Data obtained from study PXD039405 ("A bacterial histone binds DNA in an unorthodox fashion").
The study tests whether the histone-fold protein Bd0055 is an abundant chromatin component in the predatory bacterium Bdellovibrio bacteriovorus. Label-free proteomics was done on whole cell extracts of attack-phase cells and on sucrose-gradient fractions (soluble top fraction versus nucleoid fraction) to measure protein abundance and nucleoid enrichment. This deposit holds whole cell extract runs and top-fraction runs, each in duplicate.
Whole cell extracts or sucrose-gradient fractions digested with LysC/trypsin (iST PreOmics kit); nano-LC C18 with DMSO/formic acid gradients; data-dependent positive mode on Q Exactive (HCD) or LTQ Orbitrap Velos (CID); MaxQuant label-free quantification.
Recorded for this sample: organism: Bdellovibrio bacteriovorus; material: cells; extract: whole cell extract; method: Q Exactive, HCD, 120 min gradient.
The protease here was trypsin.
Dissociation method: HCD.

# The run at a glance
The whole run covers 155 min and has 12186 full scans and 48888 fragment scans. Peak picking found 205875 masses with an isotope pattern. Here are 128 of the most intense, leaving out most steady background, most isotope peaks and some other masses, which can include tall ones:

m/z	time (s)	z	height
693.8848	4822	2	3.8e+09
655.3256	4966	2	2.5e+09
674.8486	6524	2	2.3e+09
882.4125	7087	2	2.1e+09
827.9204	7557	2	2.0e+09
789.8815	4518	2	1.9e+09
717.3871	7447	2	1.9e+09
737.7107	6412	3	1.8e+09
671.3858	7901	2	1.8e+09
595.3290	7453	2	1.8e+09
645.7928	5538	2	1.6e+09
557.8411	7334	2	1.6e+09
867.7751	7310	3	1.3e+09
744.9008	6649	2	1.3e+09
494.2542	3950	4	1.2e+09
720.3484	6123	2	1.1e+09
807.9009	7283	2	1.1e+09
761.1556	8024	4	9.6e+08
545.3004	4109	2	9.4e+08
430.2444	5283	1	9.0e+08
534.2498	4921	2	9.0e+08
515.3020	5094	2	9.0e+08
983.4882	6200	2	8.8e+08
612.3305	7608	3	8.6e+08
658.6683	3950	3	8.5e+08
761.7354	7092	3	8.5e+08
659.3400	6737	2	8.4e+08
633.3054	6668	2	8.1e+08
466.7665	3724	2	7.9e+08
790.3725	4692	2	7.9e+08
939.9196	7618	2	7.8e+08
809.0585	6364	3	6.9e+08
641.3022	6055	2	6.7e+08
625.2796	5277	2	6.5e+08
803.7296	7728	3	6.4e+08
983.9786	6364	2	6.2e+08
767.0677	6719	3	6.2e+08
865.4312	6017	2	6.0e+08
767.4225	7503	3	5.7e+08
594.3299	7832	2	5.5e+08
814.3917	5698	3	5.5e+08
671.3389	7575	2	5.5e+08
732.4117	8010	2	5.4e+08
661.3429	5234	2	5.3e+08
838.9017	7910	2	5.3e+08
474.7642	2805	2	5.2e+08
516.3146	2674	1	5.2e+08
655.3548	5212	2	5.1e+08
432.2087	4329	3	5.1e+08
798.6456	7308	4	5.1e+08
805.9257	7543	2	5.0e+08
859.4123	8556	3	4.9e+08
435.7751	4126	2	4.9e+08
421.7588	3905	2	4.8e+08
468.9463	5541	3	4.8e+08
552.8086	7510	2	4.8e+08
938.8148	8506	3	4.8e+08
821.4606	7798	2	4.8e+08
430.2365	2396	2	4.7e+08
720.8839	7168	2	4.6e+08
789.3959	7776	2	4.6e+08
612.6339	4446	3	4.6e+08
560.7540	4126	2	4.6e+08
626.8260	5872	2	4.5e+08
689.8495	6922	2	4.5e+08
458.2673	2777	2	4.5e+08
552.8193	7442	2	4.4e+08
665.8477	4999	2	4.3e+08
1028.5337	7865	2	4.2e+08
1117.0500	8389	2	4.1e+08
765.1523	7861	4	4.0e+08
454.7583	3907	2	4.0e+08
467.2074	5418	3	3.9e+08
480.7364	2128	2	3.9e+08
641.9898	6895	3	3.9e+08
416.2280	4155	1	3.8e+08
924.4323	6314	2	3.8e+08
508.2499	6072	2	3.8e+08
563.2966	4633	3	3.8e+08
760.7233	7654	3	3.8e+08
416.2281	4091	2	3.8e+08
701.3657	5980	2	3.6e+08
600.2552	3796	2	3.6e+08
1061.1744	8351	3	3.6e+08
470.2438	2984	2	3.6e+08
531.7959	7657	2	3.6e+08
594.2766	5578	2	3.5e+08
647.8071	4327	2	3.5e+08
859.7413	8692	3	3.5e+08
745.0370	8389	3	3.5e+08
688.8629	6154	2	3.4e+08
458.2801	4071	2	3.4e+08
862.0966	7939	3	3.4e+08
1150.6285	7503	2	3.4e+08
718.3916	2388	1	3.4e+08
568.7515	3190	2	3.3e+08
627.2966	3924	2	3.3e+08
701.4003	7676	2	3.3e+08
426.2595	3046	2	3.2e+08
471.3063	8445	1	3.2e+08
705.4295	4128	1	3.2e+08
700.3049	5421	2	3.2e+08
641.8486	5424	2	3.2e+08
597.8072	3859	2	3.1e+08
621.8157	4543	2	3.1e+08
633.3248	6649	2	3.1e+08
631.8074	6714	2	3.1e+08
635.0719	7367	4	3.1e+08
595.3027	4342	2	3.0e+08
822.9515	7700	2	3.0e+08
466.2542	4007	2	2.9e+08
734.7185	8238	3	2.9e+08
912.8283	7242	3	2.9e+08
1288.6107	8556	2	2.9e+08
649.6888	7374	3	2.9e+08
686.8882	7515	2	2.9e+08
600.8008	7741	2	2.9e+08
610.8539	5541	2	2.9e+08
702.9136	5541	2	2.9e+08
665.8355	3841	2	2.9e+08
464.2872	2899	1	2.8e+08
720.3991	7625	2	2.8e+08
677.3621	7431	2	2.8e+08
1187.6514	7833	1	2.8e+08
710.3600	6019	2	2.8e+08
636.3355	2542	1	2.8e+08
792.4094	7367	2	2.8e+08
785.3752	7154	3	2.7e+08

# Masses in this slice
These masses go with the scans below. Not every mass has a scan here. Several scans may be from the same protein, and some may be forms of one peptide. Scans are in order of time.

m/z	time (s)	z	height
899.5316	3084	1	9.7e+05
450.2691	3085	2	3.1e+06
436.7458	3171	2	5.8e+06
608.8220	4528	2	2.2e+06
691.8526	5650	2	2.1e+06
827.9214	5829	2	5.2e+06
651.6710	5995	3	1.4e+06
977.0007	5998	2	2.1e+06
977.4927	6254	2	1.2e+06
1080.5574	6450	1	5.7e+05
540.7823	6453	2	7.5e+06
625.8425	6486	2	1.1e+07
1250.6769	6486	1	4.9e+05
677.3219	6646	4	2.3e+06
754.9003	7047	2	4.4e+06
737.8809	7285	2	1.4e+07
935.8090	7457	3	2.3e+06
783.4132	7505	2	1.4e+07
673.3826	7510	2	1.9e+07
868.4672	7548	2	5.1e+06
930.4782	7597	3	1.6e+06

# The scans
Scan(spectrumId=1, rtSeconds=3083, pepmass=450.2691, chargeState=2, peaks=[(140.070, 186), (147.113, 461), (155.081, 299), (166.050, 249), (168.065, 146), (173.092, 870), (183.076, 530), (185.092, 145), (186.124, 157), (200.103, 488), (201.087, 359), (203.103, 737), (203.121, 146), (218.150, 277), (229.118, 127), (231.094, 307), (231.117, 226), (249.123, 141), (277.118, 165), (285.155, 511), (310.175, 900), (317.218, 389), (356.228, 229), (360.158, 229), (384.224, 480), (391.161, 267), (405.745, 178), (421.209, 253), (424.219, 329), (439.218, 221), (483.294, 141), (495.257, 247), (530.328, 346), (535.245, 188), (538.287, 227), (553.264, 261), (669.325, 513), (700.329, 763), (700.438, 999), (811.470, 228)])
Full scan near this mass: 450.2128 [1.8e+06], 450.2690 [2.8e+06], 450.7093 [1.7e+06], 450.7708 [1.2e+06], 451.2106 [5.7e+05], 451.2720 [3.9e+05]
Peak assignments:
147.113,y1 +K
218.150,y2 +A
317.218,y3 +V
530.328,y5 +NV
700.438,y7 +GI
200.103,b2 +AQ
811.470,y8-NH3
183.076,b2-NH3
285.155,int GIN
384.224,int GINV
Candidate sequences:
1. AQGINVVAK, very strong, 99%
From: Component of the Tol biopolymer transport system (Bd2053, Q6MLF8)

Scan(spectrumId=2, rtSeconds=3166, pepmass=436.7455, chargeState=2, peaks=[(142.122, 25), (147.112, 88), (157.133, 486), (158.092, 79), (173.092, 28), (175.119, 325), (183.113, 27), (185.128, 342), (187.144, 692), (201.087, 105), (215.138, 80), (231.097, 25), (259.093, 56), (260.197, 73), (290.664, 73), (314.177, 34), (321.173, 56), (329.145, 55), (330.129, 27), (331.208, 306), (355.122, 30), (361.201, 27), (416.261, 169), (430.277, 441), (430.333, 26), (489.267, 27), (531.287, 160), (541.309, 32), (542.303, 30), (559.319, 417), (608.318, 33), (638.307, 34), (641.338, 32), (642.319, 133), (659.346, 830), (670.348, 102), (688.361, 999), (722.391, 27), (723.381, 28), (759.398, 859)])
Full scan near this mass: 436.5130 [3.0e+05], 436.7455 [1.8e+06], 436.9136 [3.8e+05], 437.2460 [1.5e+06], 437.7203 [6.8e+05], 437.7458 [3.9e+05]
Peak assignments:
175.119,y1 +R
331.208,y3 +GV
430.277,y4 +V
559.319,y5 +E
688.361,y6 +E
759.398,y7 +A
185.128,b2 +LA
158.092,y1-NH3
541.309,y5-H2O
670.348,y6-H2O
157.133,a2
173.092,int AE-CO
201.087,int AE
231.097,int EE-CO
259.093,int EE
330.129,int AEE
Candidate sequences:
1. LAEEVGVR, very strong, 99%
From: Component of the Tol biopolymer transport system (Bd2053, Q6MLF8)

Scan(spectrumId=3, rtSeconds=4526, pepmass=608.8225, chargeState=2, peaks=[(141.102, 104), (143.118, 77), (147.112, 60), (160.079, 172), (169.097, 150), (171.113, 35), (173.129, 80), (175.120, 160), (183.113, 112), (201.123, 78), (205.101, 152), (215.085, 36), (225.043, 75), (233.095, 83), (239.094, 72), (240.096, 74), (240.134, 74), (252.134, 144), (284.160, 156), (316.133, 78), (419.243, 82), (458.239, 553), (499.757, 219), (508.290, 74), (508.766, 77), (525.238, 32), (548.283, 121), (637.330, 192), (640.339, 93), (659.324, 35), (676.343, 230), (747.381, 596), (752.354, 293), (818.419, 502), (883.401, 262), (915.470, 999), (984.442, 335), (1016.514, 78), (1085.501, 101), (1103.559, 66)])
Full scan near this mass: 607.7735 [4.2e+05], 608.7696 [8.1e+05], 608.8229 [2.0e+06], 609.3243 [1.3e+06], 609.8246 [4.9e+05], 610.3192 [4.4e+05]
Peak assignments:
175.120,y1 +R
419.243,y3 +MI
548.283,y4 +E
676.343,y5 +Q
747.381,y6 +A
818.419,y7 +A
915.470,y8 +P
458.239,y8²⁺
1016.514,y9 +T
508.766,y9²⁺
1103.559,y10 +S
201.123,b2 +LS
659.324,y5-NH3
499.757,y9-H2O²⁺
183.113,b2-H2O
284.160,b3-H2O
173.129,a2
141.102,int PA-CO
169.097,int PA
240.134,int PAA
Candidate sequences:
1. LSTPAAQEMIR, very strong, 99%
From: Component of the Tol biopolymer transport system (Bd2053, Q6MLF8)
Likely co-fragmented peptide: MTTMDEYVAR (2+), giving b2 233.095, y4 508.290, y5 637.330, y6 752.354, y7 883.401, y8 984.442

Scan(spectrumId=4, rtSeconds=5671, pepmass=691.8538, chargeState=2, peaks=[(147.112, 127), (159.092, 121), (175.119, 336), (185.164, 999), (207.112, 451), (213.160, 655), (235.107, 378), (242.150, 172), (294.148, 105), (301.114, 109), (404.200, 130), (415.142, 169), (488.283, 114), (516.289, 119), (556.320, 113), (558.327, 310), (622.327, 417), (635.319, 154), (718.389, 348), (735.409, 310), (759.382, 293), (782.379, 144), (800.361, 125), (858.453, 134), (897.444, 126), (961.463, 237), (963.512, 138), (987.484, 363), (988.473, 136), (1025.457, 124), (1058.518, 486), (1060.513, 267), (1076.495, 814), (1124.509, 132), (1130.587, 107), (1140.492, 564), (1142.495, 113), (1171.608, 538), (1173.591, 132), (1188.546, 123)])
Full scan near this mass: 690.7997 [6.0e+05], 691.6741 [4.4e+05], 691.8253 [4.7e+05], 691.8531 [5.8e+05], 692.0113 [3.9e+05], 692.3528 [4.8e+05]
Peak assignments:
147.112,y1 +K
294.148,y2 +M(+15.99)
622.327,y5 +SLQ
735.409,y6 +I
963.512,y8 +DL
235.107,b2 +YA
558.327,y5-CH4SO
718.389,y6-NH3
1130.587,y10-H2O
207.112,a2
301.114,int GQD
Candidate sequences:
1. YAGQDLISLQM(+15.99)K, very strong, 99%
From: Component of the Tol biopolymer transport system (Bd2053, Q6MLF8)

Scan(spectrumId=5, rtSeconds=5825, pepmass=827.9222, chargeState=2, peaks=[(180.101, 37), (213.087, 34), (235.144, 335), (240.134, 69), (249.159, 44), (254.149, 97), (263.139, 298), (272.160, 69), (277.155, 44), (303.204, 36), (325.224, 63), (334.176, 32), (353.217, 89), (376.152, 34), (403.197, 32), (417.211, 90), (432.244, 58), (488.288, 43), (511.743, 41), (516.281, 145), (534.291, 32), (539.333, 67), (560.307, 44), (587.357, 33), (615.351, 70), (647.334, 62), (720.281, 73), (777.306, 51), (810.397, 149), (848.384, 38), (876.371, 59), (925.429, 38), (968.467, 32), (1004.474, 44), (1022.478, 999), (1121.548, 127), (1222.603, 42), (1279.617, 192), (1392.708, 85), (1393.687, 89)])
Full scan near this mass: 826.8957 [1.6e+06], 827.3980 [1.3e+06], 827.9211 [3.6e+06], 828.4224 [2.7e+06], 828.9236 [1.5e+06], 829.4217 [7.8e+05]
Peak assignments:
303.204,y3 +GVK
432.244,y4 +E
560.307,y5 +Q
647.334,y6 +S
810.397,y7 +Y
925.429,y8 +D
1022.478,y9 +P
511.743,y9²⁺
1121.548,y10 +V
1222.603,y11 +T
1279.617,y12 +G
1392.708,y13 +L
263.139,b2 +VY
534.291,b5 +LGT
1004.474,y9-H2O
516.281,b5-H2O
615.351,b6-H2O
235.144,a2
213.087,int PD
249.159,int YL-CO
254.149,int LGT-H2O
272.160,int LGT
277.155,int YL
334.176,int YLG
376.152,int PDY
720.281,int PDYSQE
Candidate sequences:
1. VYLGTVPDYSQEGVK, very strong, 99%
From: Component of the Tol biopolymer transport system (Bd2053, Q6MLF8)

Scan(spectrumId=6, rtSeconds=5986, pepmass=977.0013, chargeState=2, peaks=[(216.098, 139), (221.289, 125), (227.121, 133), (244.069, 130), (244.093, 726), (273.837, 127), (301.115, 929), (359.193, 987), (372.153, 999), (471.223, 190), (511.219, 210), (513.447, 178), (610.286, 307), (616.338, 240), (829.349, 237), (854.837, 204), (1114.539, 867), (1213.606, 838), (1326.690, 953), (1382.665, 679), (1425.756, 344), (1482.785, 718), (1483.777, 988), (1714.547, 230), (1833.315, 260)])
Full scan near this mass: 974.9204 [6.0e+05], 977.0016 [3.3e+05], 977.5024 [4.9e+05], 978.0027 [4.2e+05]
Peak assignments:
359.193,y3 +PDK
616.338,y6 +SGL
1114.539,y11
1213.606,y12 +V
1326.690,y13 +I
1425.756,y14 +V
1482.785,y15 +G
244.093,b2 +NE
301.115,b3 +G
372.153,b4 +A
471.223,b5 +V
511.219,b6-NH3
610.286,b7-NH3
216.098,a2
1483.777,y15+i
Candidate sequences:
1. NEGAVGVIVTNGPESGLPDK, very strong, 99%
From: Component of the Tol biopolymer transport system (Bd2053, Q6MLF8)

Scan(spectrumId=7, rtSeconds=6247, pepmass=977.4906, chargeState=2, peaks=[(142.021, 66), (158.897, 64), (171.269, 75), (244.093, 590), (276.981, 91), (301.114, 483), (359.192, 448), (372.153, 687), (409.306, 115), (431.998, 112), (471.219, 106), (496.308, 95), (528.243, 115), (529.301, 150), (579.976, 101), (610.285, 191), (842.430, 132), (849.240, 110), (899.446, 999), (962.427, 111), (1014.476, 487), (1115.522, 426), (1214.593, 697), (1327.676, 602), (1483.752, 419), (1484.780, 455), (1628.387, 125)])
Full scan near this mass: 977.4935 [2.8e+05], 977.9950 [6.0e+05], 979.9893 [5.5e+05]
Compared with scan 6, this peptide measures about 0.98 Da heavier. The peaks in common include that scan's b2, b3, b4, b5 and y3. Shifted by that mass: that scan's y11 to 1115.522, y12 to 1214.593, y13 to 1327.676, y15 to 1483.752.
Peak assignments:
359.192,y3 +PDK
529.301,y5 +GL
842.430,y8 +PES
899.446,y9 +G
1014.476,y10 +N(+0.98)
1115.522,y11 +T
1214.593,y12 +V
1327.676,y13 +I
1483.752,y15 +GV
244.093,b2 +NE
301.114,b3 +G
372.153,b4 +A
471.219,b5 +V
528.243,b6 +G
610.285,b7-NH3
Candidate sequences:
1. NEGAVGVIVTN(+0.98)GPESGLPDK, very strong, 99%
From: Component of the Tol biopolymer transport system (Bd2053, Q6MLF8)

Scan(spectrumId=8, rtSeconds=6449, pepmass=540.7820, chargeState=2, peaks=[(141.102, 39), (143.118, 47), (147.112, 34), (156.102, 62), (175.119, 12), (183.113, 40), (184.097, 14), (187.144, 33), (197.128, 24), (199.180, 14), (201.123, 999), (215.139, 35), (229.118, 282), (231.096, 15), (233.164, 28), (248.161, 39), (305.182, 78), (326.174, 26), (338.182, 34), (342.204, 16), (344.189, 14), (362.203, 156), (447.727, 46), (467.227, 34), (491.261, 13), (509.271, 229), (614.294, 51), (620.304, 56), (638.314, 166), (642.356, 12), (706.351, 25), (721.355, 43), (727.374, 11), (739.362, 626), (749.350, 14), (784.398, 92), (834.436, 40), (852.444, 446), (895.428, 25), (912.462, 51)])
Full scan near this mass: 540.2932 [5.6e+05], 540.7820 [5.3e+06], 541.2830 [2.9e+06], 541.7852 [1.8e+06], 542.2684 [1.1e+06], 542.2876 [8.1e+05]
Peak assignments:
147.112,y1 +K
248.161,y2 +T
305.182,y3 +G
362.203,y4 +G
509.271,y5 +F
638.314,y6 +E
739.362,y7 +T
852.444,y8 +I
229.118,b2 +DI
342.204,b3 +I
344.189,y4-H2O
491.261,y5-H2O
620.304,y6-H2O
721.355,y7-H2O
834.436,y8-H2O
201.123,a2
187.144,int IT-CO
197.128,int IT-H2O
215.139,int IT
231.096,int TE
Candidate sequences:
1. DIITEFGGTK, very strong, 99%
From: Component of the Tol biopolymer transport system (Bd2053, Q6MLF8)

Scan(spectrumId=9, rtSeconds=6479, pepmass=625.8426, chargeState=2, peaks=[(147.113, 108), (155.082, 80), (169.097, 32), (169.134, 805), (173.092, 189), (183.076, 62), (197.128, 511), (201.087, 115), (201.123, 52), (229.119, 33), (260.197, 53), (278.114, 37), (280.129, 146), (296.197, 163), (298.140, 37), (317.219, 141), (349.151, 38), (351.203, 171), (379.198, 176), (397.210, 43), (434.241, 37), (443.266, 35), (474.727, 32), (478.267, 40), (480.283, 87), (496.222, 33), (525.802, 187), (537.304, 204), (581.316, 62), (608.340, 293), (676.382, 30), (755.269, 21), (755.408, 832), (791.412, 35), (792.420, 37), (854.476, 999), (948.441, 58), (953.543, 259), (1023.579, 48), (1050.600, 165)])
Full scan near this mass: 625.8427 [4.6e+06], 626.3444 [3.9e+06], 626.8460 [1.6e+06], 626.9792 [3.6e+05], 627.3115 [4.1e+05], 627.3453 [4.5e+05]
Peak assignments:
147.113,y1 +K
260.197,y2 +I
317.219,y3 +G
480.283,y4 +Y
537.304,y5 +G
608.340,y6 +A
755.408,y7 +F
854.476,y8 +V
953.543,y9 +V
1050.600,y10 +P
525.802,y10²⁺
201.087,b2 +EA
298.140,b3 +P
397.210,b4 +V
183.076,b2-H2O
280.129,b3-H2O
379.198,b4-H2O
478.267,b5-H2O
173.092,a2
169.097,int AP
169.134,int PV-CO
197.128,int PV
278.114,int GYG
296.197,int PVV
349.151,int AGYG
443.266,int PVVF
Candidate sequences:
1. EAPVVFAGYGIK, very strong, 99%
From: Component of the Tol biopolymer transport system (Bd2053, Q6MLF8)

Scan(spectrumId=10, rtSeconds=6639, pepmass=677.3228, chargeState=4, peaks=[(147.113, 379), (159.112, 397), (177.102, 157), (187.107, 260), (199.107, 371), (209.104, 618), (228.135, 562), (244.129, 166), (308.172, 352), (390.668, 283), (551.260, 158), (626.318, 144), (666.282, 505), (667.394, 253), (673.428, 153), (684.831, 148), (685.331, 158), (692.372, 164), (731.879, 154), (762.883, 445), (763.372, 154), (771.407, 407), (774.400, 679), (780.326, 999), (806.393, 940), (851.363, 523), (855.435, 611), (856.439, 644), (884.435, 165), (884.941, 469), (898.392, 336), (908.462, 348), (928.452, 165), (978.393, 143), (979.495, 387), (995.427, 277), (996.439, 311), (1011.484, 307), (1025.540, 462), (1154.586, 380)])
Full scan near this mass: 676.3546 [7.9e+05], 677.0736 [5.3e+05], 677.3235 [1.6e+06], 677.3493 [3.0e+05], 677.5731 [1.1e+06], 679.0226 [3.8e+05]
Peak assignments:
147.113,y1 +K
771.407,y6
908.462,y7 +H
979.495,y8 +A
684.831,y11²⁺ +M(+15.99)EL
762.883,y13²⁺ +GV
806.393,y14²⁺ +S
884.435,y16²⁺ +GV
209.104,b2 +AH
308.172,b3 +V
551.260,b6 +GAD
666.282,b7 +D
780.326,b8 +N
390.668,b8²⁺
851.363,b9 +A
995.427,b11 +SG
774.400,y14-CH4SO²⁺
1011.484,y19-H2O²⁺
978.393,b11-NH3
159.112,int VS-CO
187.107,int VS
228.135,int NL
244.129,int SGV
685.331,y11²⁺+i
884.941,y16²⁺+i
996.439,b11+i
Candidate sequences:
1. AHVGADDNASGVSGVM(+15.99)ELAHYYANLK picked at isotope +1, very strong, 99%
From: Component of the Tol biopolymer transport system (Bd2053, Q6MLF8)

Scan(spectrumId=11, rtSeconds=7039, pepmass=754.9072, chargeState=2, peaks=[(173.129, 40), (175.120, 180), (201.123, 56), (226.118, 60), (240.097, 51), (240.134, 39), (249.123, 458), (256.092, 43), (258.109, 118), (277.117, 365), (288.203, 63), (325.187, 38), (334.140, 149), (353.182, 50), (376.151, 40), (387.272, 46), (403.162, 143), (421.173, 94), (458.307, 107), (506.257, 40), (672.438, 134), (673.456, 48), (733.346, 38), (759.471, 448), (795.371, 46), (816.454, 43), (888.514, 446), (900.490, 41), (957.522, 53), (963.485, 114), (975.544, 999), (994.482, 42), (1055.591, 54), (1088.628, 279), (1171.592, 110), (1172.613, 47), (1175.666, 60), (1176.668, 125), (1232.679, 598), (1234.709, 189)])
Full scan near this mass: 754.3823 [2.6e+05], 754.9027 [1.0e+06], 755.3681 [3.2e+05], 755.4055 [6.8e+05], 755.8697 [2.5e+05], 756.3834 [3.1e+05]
Peak assignments:
175.120,y1 +R
288.203,y2 +L
387.272,y3 +V
458.307,y4 +A
672.438,y6 +TL
759.471,y7 +S
888.514,y8 +E
975.544,y9 +S
1088.628,y10 +L
1175.666,y11 +S
1232.679,y12 +G
277.117,b2 +FE
334.140,b3 +G
421.173,b4 +S
957.522,y9-H2O
403.162,b4-H2O
249.123,a2
173.129,int SL-CO
201.123,int SL
Candidate sequences:
1. FEGSLSESTLAVLR, strong, 90%
From: Component of the Tol biopolymer transport system (Bd2053, Q6MLF8)

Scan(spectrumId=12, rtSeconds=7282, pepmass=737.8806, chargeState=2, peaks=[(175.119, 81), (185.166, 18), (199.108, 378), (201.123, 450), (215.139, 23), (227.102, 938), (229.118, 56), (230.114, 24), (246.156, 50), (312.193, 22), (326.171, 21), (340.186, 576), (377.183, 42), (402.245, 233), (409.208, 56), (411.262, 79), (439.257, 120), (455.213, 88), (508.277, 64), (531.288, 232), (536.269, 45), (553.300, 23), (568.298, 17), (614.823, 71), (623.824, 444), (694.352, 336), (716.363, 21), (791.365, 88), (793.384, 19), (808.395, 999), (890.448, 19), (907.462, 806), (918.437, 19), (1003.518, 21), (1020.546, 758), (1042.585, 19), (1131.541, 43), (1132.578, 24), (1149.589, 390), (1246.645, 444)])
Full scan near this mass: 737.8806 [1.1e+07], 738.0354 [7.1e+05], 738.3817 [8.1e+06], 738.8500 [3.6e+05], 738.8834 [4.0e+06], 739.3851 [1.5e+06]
Peak assignments:
175.119,y1 +R
246.156,y2 +A
402.245,y4 +GV
531.288,y5 +E
694.352,y6 +Y
808.395,y7 +N
907.462,y8 +V
1020.546,y9 +L
1149.589,y10 +E
1246.645,y11 +P
623.824,y11²⁺
229.118,b2 +DI
326.171,b3 +P
455.213,b4 +E
568.298,b5 +L
791.365,y7-NH3
1003.518,y9-NH3
614.823,y11-H2O²⁺
201.123,a2
199.108,int PE-CO
227.102,int PE
340.186,int IPE
377.183,int VNY
439.257,int PELV
553.300,int PELVN
716.363,int PELVNY
Candidate sequences:
1. DIPELVNYEGVAR, very strong, 99%
From: Component of the Tol biopolymer transport system (Bd2053, Q6MLF8)

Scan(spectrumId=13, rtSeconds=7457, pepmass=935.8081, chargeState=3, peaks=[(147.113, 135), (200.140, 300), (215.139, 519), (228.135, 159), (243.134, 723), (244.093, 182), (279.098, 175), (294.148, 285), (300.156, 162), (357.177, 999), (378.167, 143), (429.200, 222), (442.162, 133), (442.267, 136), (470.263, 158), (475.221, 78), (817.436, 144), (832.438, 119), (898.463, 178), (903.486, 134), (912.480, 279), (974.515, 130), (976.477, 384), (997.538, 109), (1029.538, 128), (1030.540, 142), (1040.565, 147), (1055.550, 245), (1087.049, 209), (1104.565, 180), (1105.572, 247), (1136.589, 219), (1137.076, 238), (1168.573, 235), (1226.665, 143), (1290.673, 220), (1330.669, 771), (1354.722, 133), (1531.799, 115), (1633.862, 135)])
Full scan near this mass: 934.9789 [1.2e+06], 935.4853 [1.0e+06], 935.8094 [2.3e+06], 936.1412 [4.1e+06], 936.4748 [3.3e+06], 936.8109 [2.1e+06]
Peak assignments:
147.113,y1 +K
294.148,y2 +M(+15.99)
976.477,y8
1104.565,y9 +K
1290.673,y11 +SV
1531.799,y13 +LQ
898.463,y15²⁺ +YT
1029.538,y17²⁺ +YV
1087.049,y18²⁺ +D
1168.573,y19²⁺ +Y
243.134,b2 +IE
357.177,b3 +N
470.263,b4 +L
912.480,y8-CH4SO
997.538,y17-CH4SO²⁺
215.139,a2
442.267,a4
200.140,int NL-CO
228.135,int NL
244.093,int EN
279.098,int YD
378.167,int DYV
442.162,int YDY
1105.572,y9+i
Candidate sequences:
1. IENLYDYVYTLQSVKPNQETIM(+15.99)K, very strong, 99%
From: Component of the Tol biopolymer transport system (Bd2053, Q6MLF8)

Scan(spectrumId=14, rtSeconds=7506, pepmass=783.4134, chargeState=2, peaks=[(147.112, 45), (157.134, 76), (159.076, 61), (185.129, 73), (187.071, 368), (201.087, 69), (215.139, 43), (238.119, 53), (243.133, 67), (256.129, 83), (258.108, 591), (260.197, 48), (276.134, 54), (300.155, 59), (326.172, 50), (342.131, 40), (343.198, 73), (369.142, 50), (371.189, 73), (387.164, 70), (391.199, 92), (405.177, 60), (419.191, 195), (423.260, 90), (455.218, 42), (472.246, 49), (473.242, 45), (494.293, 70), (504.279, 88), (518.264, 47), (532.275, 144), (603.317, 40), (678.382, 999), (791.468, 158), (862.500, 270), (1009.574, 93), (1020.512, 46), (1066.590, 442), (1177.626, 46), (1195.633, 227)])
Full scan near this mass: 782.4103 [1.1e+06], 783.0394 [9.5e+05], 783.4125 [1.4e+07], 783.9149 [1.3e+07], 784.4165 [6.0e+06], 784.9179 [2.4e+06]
Peak assignments:
147.112,y1 +K
260.197,y2 +I
423.260,y3 +Y
494.293,y4 +A
678.382,y6 +PS
791.468,y7 +I
862.500,y8 +A
1009.574,y9 +F
1066.590,y10 +G
1195.633,y11 +E
187.071,b2 +GE
258.108,b3 +A
371.189,b4 +L
1177.626,y11-H2O
159.076,a2
343.198,a4
157.134,int AL-CO
185.129,int AL
201.087,int EA
215.139,int LE-CO
238.119,int PSA-H2O
243.133,int LE
256.129,int PSA
276.134,int GFA
300.155,int LEG
405.177,int EGFA
419.191,int PSAY
532.275,int PSAYI
Candidate sequences:
1. GEALEGFAIPSAYIK, very strong, 99%
From: Component of the Tol biopolymer transport system (Bd2053, Q6MLF8)

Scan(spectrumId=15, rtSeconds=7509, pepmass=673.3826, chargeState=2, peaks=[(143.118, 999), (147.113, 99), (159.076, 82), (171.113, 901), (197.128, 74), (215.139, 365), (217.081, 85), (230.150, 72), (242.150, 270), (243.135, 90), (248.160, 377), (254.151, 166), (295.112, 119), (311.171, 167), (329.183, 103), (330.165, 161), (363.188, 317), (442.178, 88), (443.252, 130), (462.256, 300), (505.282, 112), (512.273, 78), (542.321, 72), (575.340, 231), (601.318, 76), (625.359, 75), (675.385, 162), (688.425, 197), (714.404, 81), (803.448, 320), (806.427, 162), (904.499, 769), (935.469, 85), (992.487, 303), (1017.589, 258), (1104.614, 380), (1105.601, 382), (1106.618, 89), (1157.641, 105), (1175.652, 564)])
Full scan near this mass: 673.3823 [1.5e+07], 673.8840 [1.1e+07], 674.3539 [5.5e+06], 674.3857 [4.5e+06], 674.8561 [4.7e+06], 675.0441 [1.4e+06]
Peak assignments:
147.113,y1 +K
248.160,y2 +T
363.188,y3 +D
462.256,y4 +V
575.340,y5 +L
688.425,y6 +L
803.448,y7 +D
904.499,y8 +T
1017.589,y9 +L
1104.614,y10 +S
1175.652,y11 +A
171.113,b2 +AV
242.150,b3 +A
329.183,b4 +S
230.150,y2-H2O
1157.641,y11-H2O
311.171,b4-H2O
143.118,a2
159.076,int AS
197.128,int LT-H2O
215.139,int LT
217.081,int TD
330.165,int LTD
443.252,int LTDL
Candidate sequences:
1. AVASLTDLLVDTK, very strong, 99%
From: Component of the Tol biopolymer transport system (Bd2053, Q6MLF8)

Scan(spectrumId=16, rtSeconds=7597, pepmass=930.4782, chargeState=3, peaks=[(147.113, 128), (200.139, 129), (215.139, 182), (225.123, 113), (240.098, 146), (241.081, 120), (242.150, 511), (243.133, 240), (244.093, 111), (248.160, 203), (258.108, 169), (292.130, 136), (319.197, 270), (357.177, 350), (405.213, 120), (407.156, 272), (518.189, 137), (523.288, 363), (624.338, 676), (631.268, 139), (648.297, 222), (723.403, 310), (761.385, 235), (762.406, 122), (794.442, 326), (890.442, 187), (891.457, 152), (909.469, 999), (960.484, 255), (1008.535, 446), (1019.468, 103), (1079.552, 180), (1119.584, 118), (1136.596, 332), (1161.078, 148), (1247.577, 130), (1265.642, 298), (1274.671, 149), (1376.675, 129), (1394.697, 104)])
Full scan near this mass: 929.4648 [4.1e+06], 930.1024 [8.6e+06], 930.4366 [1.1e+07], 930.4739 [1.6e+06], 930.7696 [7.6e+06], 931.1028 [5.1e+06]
Against scan 13, the neutral mass is about 15.99 Da lighter. Recurring here: scan 13's b2, b3 and y1. Moved by the same mass: that scan's y8 to 960.484, y11 to 1274.671.
Peak assignments:
147.113,y1 +K
960.484,y8
1274.671,y11 +SVK
243.133,b2 +IE
357.177,b3 +N
1265.642,y21-NH3²⁺
225.123,b2-H2O
215.139,a2
Candidate sequences:
1. IENLYDYVYTLQSVKPNQETIMK, weak, 60%
2. anything else, weak, 40%
From: Component of the Tol biopolymer transport system (Bd2053, Q6MLF8), if the peptide is right
Likely co-fragmented peptide: IQYQDIEEGSTMQEQVDAVTGFATK (3+), giving b2 242.150, y2 248.160, y3 319.197, b3 405.213, y5 523.288, y6 624.338, b5 648.297, y7 723.403, b6 761.385, y8 794.442, y9 909.469, y10 1008.535, b8 1019.468, y11 1136.596

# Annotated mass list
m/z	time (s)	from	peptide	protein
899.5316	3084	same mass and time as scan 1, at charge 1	AQGINVVAK	Component of the Tol biopolymer transport system (Q6MLF8)
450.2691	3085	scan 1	AQGINVVAK	Component of the Tol biopolymer transport system (Q6MLF8)
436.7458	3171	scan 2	LAEEVGVR	Component of the Tol biopolymer transport system (Q6MLF8)
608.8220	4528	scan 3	LSTPAAQEMIR	Component of the Tol biopolymer transport system (Q6MLF8)
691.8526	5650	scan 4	YAGQDLISLQM(+15.99)K	Component of the Tol biopolymer transport system (Q6MLF8)
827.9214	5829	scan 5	VYLGTVPDYSQEGVK	Component of the Tol biopolymer transport system (Q6MLF8)
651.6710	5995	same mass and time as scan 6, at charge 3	NEGAVGVIVTNGPESGLPDK	Component of the Tol biopolymer transport system (Q6MLF8)
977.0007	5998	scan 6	NEGAVGVIVTNGPESGLPDK	Component of the Tol biopolymer transport system (Q6MLF8)
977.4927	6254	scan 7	NEGAVGVIVTN(+0.98)GPESGLPDK	Component of the Tol biopolymer transport system (Q6MLF8)
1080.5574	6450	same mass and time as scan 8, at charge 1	DIITEFGGTK	Component of the Tol biopolymer transport system (Q6MLF8)
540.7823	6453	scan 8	DIITEFGGTK	Component of the Tol biopolymer transport system (Q6MLF8)
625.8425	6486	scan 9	EAPVVFAGYGIK	Component of the Tol biopolymer transport system (Q6MLF8)
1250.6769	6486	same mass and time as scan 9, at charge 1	EAPVVFAGYGIK	Component of the Tol biopolymer transport system (Q6MLF8)
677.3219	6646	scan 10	AHVGADDNASGVSGVM(+15.99)ELAHYYANLK picked at isotope +1	Component of the Tol biopolymer transport system (Q6MLF8)
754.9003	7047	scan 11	FEGSLSESTLAVLR	Component of the Tol biopolymer transport system (Q6MLF8)
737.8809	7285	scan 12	DIPELVNYEGVAR	Component of the Tol biopolymer transport system (Q6MLF8)
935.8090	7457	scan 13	IENLYDYVYTLQSVKPNQETIM(+15.99)K	Component of the Tol biopolymer transport system (Q6MLF8)
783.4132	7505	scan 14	GEALEGFAIPSAYIK	Component of the Tol biopolymer transport system (Q6MLF8)
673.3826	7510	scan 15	AVASLTDLLVDTK	Component of the Tol biopolymer transport system (Q6MLF8)
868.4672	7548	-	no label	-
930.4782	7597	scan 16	IENLYDYVYTLQSVKPNQETIMK (uncertain)	Component of the Tol biopolymer transport system (Q6MLF8), if the peptide is right

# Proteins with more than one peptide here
- Scans 1, 2, 3, 4, 5, 6, 7, 8, 9, 10, 11, 12, 13, 14 and 15: 14 peptides of Component of the Tol biopolymer transport system (Bd2053, Q6MLF8). These scans cover residues 493-504, 560-579, 585-621, 625-639, 649-657, 694-719, 787-794, 837-849, 853-865, 888-902 and 924-956 of its 974 residues. Scan 16 may belong here too.